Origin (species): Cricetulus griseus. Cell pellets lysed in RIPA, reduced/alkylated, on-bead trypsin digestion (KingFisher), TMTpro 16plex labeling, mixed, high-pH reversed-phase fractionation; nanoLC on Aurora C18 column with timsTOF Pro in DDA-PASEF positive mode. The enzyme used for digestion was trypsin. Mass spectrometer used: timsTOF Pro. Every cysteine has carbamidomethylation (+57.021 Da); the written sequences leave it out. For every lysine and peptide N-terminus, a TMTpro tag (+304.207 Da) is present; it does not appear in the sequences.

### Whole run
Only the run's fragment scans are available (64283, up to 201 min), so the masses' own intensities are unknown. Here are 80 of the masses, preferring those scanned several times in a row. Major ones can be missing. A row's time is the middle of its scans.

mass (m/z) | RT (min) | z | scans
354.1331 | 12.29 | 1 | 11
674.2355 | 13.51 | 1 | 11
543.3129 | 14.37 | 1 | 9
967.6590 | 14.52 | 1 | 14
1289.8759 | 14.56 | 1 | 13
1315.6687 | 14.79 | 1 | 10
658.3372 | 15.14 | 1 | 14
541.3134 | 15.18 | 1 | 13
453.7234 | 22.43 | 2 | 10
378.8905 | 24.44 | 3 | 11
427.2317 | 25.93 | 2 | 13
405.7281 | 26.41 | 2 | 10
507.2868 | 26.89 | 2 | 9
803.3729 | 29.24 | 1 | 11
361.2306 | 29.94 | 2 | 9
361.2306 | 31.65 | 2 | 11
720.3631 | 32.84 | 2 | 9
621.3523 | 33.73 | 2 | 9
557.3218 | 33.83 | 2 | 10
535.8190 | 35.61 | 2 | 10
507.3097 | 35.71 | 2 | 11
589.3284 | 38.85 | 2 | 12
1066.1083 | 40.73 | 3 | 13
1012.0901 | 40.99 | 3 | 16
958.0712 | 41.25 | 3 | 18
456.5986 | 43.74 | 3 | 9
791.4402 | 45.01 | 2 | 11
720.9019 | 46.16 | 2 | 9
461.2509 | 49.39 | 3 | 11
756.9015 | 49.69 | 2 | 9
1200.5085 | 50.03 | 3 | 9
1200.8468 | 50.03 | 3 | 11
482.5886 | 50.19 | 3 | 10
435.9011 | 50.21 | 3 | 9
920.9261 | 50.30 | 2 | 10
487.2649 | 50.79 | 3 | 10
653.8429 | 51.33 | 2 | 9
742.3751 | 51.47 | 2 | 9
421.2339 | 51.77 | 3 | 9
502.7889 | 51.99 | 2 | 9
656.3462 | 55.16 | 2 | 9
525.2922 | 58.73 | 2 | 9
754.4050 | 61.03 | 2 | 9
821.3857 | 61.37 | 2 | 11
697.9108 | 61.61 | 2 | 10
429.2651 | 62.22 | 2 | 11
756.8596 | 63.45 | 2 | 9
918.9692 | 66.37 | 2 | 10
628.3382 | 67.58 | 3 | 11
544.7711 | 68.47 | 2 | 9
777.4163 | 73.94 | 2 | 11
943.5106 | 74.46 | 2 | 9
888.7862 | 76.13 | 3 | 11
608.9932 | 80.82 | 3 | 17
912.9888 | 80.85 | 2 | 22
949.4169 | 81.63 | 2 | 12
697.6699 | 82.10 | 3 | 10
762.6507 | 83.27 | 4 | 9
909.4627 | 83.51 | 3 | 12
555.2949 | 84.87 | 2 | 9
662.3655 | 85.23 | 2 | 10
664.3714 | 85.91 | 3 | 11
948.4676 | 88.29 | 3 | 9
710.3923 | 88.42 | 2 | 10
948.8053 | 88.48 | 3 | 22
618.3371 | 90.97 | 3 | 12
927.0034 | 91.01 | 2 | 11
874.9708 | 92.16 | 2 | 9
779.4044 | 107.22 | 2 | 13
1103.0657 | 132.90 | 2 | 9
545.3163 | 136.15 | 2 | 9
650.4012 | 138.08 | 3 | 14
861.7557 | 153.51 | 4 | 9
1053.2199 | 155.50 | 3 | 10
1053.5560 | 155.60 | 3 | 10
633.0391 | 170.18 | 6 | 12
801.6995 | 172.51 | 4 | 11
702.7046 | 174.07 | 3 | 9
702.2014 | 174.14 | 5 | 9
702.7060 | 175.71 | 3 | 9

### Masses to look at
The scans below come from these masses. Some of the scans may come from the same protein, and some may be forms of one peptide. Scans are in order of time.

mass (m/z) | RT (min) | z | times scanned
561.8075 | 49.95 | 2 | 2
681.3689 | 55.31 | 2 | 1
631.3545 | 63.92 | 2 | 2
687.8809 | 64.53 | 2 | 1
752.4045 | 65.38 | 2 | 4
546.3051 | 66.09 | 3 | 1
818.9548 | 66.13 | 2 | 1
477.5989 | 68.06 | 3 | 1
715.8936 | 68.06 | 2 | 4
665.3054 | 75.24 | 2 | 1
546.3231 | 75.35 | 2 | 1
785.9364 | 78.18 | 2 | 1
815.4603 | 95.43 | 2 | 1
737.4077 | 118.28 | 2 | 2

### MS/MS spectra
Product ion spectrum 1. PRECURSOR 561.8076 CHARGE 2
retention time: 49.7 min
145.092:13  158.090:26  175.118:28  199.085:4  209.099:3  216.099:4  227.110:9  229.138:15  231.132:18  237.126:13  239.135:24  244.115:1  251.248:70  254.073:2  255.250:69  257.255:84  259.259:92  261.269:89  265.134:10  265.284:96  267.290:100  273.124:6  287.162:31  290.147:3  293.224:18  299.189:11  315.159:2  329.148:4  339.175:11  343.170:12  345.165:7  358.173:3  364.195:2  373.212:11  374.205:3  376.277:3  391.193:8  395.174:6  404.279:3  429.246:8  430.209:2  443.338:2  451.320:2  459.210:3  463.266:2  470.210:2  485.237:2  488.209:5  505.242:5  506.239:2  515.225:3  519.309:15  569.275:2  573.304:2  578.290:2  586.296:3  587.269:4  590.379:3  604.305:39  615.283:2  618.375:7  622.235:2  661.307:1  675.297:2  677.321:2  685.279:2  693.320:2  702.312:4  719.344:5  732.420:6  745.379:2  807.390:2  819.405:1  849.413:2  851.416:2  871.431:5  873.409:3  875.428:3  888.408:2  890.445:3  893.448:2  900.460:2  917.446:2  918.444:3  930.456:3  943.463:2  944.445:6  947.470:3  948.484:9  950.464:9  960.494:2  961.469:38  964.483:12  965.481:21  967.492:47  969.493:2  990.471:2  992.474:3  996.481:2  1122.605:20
Proposed peptides:
1. VDVNTDR [0.90]
Identified fragments:
- 175.118: y1+
- 290.147: y2+
- 391.193: y3+
- 505.242: y4+
- 604.305: y5+
- 719.344: y6+
- 404.279: b1+
- 519.309: b2+
- 618.375: b3+
- 732.420: b4+
- 948.484: b6+
- 158.090: y1-NH3+
- 273.124: y2-NH3+
- 488.209: y4-NH3+
- 244.115: y4-H2O++
- 586.296: y5-H2O+
- 587.269: y5-NH3+
- 702.312: y6-NH3+
- 590.379: a3+
- 1122.605: parent+

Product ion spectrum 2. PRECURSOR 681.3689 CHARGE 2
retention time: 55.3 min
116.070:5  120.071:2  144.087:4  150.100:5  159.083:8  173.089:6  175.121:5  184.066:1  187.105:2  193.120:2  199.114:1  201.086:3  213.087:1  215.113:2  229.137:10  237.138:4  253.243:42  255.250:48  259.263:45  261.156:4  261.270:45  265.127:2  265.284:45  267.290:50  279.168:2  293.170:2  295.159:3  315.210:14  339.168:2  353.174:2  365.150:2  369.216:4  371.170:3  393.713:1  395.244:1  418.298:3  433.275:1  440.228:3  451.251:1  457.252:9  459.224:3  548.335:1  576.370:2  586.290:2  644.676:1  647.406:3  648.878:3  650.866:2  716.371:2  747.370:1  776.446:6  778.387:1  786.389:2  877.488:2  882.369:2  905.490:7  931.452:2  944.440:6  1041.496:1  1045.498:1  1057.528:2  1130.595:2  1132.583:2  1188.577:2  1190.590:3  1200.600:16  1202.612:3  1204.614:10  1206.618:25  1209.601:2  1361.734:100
Proposed peptides:
1. LASAEEPQGR [0.90]
Identified fragments:
- 175.121: y1+
- 457.252: y4+
- 586.290: y5+
- 786.389: y7+
- 944.440: y9+
- 418.298: b1+
- 576.370: b3+
- 647.406: b4+
- 776.446: b5+
- 905.490: b6+
- 1130.595: b8+
- 215.113: y2-NH3+
- 440.228: y4-NH3+
- 1361.734: parent+

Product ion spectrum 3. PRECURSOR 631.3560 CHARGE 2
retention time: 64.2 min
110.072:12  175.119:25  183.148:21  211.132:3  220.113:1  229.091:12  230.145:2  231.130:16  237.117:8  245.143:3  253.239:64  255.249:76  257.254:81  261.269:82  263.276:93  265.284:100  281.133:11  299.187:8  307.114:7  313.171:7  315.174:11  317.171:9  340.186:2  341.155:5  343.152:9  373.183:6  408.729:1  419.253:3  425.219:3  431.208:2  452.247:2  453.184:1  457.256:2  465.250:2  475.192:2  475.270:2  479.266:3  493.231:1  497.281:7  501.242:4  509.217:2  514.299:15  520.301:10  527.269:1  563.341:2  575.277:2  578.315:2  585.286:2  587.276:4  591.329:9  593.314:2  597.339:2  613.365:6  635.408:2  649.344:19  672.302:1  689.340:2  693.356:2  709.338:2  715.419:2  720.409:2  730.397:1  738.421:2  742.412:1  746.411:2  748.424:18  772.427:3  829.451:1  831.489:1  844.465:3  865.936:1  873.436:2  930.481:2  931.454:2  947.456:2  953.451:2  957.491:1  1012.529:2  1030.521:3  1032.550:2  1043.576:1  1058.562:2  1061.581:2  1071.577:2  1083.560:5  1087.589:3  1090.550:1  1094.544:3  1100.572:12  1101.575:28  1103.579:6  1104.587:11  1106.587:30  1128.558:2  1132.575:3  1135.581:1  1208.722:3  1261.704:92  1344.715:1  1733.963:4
Proposed peptides:
1. NTEVPLER [0.45]
2. none of these [0.55]
Identified fragments:
- 175.119: y1+
- 514.299: y4+
- 613.365: y5+
- 742.412: y6+
- 419.253: b1+
- 520.301: b2+
- 649.344: b3+
- 748.424: b4+
- 1087.589: b7+
- 497.281: y4-NH3+
- 730.397: b4-H2O+
- 1261.704: parent+

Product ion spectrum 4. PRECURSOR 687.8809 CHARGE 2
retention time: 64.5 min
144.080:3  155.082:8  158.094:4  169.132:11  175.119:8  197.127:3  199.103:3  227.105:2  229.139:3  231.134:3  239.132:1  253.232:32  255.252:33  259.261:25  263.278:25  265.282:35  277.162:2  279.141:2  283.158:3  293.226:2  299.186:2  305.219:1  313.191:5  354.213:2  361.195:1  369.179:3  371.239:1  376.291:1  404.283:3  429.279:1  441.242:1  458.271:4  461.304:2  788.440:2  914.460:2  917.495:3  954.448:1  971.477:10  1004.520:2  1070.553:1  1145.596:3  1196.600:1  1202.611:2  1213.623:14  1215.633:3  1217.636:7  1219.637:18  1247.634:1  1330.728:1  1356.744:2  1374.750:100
Proposed peptides:
1. VGPETESPVR [0.90]
Identified fragments:
- 175.119: y1+
- 371.239: y3+
- 458.271: y4+
- 914.460: y8+
- 971.477: y9+
- 404.283: b1+
- 461.304: b2+
- 788.440: b5+
- 917.495: b6+
- 1004.520: b7+
- 158.094: y1-NH3+
- 354.213: y3-NH3+
- 441.242: y4-NH3+
- 954.448: y9-NH3+
- 376.291: a1+
- 1374.750: parent+

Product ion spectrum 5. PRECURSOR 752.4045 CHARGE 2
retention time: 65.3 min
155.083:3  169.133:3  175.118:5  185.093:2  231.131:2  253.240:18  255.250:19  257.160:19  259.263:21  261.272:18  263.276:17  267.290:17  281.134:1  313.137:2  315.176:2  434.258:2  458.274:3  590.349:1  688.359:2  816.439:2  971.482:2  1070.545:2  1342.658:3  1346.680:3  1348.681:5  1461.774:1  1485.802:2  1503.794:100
Relative to scan 4, this peptide measures about 129.05 Da heavier. Shared peaks include that scan's y1+, y4+ and y9+. Moved by the same mass: scan 4's b2+ to 590.349 (b3+ here).
Proposed peptides:
1. EVGPETESPVR [0.90]
Identified fragments:
- 175.118: y1+
- 458.274: y4+
- 688.359: y6+
- 971.482: y9+
- 1070.545: y10+
- 434.258: b1+
- 590.349: b3+
- 816.439: b5+
- 257.160: y2-NH3+
- 1503.794: parent+

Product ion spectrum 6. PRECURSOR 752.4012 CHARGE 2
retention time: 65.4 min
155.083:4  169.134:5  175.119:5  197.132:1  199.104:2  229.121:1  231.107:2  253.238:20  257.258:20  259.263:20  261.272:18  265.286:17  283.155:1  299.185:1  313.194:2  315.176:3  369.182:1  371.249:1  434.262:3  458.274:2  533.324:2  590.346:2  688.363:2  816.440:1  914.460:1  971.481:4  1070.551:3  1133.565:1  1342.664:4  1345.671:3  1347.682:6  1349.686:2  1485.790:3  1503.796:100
The same precursor as scan 5 and at about the same time. The peaks in common include scan 5's b1+, b3+, b5+, y1+, y4+, y6+, y9+ and y10+.
Proposed peptides:
1. EVGPETESPVR [0.90]
Identified fragments:
- 175.119: y1+
- 458.274: y4+
- 688.363: y6+
- 914.460: y8+
- 971.481: y9+
- 1070.551: y10+
- 434.262: b1+
- 533.324: b2+
- 590.346: b3+
- 816.440: b5+
- 1133.565: b8+
- 1503.796: parent+

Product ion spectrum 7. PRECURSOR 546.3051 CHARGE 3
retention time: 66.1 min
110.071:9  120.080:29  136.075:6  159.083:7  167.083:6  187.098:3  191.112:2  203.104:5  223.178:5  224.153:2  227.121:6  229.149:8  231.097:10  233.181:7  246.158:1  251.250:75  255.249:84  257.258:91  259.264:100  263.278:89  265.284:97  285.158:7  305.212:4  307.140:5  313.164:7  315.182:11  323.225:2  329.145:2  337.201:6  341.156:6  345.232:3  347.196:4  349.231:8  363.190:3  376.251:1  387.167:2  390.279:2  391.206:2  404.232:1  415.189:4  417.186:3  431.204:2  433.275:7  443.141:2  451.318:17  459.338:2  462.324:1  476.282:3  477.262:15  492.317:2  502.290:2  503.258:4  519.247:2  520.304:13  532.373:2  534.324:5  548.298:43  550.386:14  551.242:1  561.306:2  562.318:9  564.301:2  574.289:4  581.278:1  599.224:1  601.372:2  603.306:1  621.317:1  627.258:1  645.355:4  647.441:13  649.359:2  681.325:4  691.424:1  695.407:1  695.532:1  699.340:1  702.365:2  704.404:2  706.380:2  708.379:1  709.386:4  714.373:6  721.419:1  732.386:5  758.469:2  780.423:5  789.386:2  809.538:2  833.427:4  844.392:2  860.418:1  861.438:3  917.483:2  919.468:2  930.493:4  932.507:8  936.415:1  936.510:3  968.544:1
Proposed peptides:
1. DGAPSEEPVK [0.90]
Identified fragments:
- 451.318: y1+
- 550.386: y2+
- 647.441: y3+
- 477.262: b2+
- 548.298: b3+
- 645.355: b4+
- 732.386: b5+
- 861.438: b6+
- 758.469: y4-H2O+
- 714.373: b5-H2O+
- 520.304: a3+
- 833.427: a6+
- 305.212: whole tag
Likely interfering peptide: QEFAASQAAADAR, 3+, precursor 547.28. Ions: y2+ 246.158, y5+ 503.258, b2+ 562.318, b3+ 709.386, b4+ 780.423, y8+ 789.386, y9+ 860.418

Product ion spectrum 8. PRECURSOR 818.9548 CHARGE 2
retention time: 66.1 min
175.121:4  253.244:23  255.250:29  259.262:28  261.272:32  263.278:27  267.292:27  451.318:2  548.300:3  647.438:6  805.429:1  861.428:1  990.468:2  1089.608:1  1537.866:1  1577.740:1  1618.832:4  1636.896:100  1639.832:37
Same neutral mass as scan 7, at another charge and at about the same time. Shared peaks include scan 7's b3+, b6+, y1+ and y3+.
Proposed peptides:
1. DGAPSEEPVK [0.90]
Identified fragments:
- 451.318: y1+
- 647.438: y3+
- 1089.608: y7+
- 548.300: b3+
- 861.428: b6+
- 990.468: b7+
- 1636.896: parent+

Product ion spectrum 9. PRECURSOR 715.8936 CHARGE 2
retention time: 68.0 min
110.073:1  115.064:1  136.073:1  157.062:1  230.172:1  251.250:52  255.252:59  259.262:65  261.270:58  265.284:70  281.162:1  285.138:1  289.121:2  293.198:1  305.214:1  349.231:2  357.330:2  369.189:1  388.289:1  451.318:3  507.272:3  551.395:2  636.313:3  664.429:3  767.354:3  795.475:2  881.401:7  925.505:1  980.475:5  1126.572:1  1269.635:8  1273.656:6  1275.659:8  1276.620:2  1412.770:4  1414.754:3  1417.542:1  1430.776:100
Proposed peptides:
1. SDEMNVK [0.90]
Identified fragments:
- 451.318: y1+
- 664.429: y3+
- 795.475: y4+
- 507.272: b2+
- 636.313: b3+
- 767.354: b4+
- 881.401: b5+
- 980.475: b6+
- 1430.776: parent+
- 305.214: whole tag

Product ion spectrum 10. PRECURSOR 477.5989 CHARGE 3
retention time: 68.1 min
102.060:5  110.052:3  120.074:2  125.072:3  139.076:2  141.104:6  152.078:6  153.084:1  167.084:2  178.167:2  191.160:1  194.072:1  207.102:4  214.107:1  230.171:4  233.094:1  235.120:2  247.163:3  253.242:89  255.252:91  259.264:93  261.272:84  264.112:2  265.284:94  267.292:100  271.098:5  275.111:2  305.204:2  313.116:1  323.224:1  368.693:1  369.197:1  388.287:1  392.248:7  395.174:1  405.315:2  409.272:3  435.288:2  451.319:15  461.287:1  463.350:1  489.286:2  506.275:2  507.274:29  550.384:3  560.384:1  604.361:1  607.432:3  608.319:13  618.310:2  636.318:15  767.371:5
The same neutral mass as scan 9, at another charge and at about the same time. Recurring here: that scan's b2+, b3+, b4+ and y1+.
Proposed peptides:
1. SDEMNVK [0.90]
Identified fragments:
- 451.319: y1+
- 550.384: y2+
- 392.248: b1+
- 507.274: b2+
- 636.318: b3+
- 767.371: b4+
- 618.310: b3-H2O+
- 608.319: a3+

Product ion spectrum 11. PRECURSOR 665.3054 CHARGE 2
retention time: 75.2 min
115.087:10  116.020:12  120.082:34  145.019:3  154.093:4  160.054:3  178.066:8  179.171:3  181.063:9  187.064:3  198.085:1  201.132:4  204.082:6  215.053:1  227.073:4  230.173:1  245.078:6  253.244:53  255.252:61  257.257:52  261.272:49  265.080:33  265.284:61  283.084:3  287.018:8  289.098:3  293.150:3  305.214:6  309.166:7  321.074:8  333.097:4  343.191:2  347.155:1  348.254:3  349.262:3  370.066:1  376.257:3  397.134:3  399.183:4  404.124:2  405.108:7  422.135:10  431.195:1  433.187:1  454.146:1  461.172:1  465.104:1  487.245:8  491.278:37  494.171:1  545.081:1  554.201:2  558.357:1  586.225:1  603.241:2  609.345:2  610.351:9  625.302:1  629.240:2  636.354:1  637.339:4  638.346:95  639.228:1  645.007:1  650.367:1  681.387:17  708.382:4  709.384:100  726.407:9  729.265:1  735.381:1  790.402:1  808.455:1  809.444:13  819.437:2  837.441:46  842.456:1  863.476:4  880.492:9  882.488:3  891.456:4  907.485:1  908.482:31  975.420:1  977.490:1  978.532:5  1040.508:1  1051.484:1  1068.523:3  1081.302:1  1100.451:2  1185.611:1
Proposed peptides:
1. ADFAQACQD [0.99]
Identified fragments:
- 422.135: y3+
- 376.257: b1+
- 491.278: b2+
- 638.346: b3+
- 709.384: b4+
- 837.441: b5+
- 908.482: b6+
- 1068.523: b7+
- 245.078: y2-NH3+
- 404.124: y3-H2O+
- 405.108: y3-NH3+
- 819.437: b5-H2O+
- 891.456: b6-NH3+
- 1051.484: b7-NH3+
- 348.254: a1+
- 610.351: a3+
- 681.387: a4+
- 809.444: a5+
- 880.492: a6+
- 289.098: internal CQ
- 120.082: imm. F
- 305.214: whole tag

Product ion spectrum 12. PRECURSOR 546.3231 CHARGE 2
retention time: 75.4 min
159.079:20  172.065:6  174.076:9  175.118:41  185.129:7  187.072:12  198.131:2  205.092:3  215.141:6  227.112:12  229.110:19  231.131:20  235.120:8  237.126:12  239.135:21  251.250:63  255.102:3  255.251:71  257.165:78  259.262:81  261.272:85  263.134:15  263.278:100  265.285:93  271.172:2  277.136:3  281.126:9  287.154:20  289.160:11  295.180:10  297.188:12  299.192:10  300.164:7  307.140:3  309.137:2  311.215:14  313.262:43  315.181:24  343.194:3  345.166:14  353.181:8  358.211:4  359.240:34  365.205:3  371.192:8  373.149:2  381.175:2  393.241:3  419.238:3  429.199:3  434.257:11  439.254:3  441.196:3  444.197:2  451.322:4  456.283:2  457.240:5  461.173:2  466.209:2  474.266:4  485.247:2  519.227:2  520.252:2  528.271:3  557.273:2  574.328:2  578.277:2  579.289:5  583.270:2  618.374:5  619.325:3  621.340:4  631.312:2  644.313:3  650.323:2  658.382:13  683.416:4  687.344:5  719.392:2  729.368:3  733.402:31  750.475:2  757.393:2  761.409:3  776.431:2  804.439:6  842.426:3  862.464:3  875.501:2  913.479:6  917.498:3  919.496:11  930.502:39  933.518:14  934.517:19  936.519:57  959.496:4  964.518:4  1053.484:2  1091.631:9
Proposed peptides:
1. EIADAIR [0.45]
2. none of these [0.55]
Identified fragments:
- 175.118: y1+
- 359.240: y3+
- 474.266: y4+
- 658.382: y6+
- 434.257: b1+
- 618.374: b3+
- 733.402: b4+
- 804.439: b5+
- 271.172: y2-NH3+
- 457.240: y4-NH3+
- 528.271: y5-NH3+
- 1091.631: parent+

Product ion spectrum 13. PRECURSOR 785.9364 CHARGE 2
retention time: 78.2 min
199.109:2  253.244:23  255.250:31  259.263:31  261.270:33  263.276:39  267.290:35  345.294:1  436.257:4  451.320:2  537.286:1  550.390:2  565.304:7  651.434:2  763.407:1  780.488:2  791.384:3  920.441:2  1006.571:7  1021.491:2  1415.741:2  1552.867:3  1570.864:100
Proposed peptides:
1. MEPEETVK [0.90]
Identified fragments:
- 451.320: y1+
- 550.390: y2+
- 651.434: y3+
- 780.488: y4+
- 1006.571: y6+
- 436.257: b1+
- 565.304: b2+
- 791.384: b4+
- 920.441: b5+
- 1021.491: b6+
- 1570.864: parent+

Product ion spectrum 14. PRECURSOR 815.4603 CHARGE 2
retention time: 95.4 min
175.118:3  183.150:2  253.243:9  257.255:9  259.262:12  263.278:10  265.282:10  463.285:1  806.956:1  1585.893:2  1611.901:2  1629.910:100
Proposed peptides:
1. GTPLNTEVPLER [0.60]
2. none of these [0.40]
Identified fragments:
- 175.118: y1+
- 463.285: b2+
- 806.956: parent-NH3++
- 1629.910: parent+

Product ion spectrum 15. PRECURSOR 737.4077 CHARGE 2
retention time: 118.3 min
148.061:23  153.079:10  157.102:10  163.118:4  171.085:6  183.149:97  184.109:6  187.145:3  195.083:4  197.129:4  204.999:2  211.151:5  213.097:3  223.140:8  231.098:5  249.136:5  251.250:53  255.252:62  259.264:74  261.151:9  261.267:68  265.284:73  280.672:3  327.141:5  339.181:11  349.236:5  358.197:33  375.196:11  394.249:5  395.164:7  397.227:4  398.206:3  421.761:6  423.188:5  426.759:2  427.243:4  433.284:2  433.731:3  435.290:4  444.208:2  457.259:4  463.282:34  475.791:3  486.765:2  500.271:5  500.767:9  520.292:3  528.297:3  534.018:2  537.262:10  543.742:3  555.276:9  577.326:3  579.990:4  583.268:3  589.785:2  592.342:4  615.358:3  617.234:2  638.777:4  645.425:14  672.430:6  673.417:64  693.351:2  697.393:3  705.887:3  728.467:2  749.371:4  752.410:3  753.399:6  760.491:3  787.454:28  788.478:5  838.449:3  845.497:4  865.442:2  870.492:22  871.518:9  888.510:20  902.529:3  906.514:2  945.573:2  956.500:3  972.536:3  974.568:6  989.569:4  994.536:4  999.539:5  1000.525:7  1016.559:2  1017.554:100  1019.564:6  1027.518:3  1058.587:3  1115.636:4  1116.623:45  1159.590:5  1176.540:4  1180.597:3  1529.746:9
Proposed peptides:
1. GTPLNTEVPLE [0.99]
Identified fragments:
- 148.061: y1+
- 358.197: y3+
- 457.259: y4+
- 463.282: b2+
- 673.417: b4+
- 787.454: b5+
- 888.510: b6+
- 1017.554: b7+
- 1116.623: b8+
- 870.492: b6-H2O+
- 999.539: b7-H2O+
- 1000.525: b7-NH3+
- 435.290: a2+
- 645.425: a4+
- 444.208: internal NTEV
- 555.276: internal PLNTE

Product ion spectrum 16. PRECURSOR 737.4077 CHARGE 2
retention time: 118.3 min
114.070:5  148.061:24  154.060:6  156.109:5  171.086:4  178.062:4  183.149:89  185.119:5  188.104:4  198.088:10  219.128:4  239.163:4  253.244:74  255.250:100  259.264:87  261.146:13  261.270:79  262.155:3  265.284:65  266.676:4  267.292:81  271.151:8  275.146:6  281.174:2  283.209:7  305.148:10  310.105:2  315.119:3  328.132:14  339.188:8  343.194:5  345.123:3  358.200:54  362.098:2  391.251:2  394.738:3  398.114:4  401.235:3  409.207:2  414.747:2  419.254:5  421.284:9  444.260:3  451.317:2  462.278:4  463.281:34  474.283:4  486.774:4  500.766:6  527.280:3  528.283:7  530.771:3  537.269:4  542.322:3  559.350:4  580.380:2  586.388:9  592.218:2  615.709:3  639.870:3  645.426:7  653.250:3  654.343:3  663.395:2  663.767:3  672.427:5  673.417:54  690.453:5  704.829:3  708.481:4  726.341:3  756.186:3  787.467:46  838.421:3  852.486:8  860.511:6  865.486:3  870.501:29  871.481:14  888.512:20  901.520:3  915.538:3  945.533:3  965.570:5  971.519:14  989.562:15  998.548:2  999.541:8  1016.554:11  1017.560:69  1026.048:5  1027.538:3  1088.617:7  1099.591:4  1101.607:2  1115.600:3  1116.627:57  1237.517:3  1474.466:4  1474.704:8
The same precursor as scan 15 and at about the same time. The peaks in common include scan 15's b2+, b4+, b5+, b6+, b7+, b8+, y1+ and y3+.
Proposed peptides:
1. GTPLNTEVPLE [0.99]
Identified fragments:
- 148.061: y1+
- 261.146: y2+
- 358.200: y3+
- 463.281: b2+
- 673.417: b4+
- 787.467: b5+
- 888.512: b6+
- 1017.560: b7+
- 1116.627: b8+
- 542.322: b3-H2O+
- 870.501: b6-H2O+
- 871.481: b6-NH3+
- 999.541: b7-H2O+
- 1099.591: b8-NH3+
- 645.426: a4+
- 989.562: a7+

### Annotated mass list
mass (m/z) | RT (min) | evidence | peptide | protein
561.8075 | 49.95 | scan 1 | VDVNTDR | 45 kDa calcium-binding protein (A0A061IKQ5)
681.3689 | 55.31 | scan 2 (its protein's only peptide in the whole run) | LASAEEPQGR | Tmem41a (rests on one peptide)
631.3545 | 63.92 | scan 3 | NTEVPLER (only a guess) | Pyruvate carboxylase (A0A8C2LM04), if the peptide is right
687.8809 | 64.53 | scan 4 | VGPETESPVR | Fkbp11
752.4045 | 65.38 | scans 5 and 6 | EVGPETESPVR | Fkbp11
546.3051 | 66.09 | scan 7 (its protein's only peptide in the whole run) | DGAPSEEPVK | Ddx59 (rests on one peptide)
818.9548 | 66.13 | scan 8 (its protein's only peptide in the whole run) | DGAPSEEPVK | Ddx59 (rests on one peptide)
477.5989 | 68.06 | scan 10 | SDEMNVK | Myl6
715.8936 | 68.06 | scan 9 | SDEMNVK | Myl6
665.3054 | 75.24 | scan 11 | ADFAQACQD | Pyruvate carboxylase (A0A8C2LM04)
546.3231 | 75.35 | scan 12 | EIADAIR (only a guess) | 45 kDa calcium-binding protein (A0A061IKQ5), if the peptide is right
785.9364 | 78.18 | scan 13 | MEPEETVK | a variant or close relative of Rad23b
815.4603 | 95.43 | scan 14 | GTPLNTEVPLER (uncertain) | Pyruvate carboxylase (A0A8C2LM04), if the peptide is right
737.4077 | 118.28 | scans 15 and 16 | GTPLNTEVPLE | Pyruvate carboxylase (A0A8C2LM04)

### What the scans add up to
- Scans 4, 5 and 6: 2 peptides of peptidylprolyl isomerase (Fkbp11, A0A9J7FAH4). These scans cover residues 26-36 of its 221 residues.
- Scans 11, 15 and 16: 2 peptides of Pyruvate carboxylase (Pc, A0A8C2LM04). These scans cover residues 126-134 and 820-830 of its 1179 residues. Scans 3 and 14 may belong here too.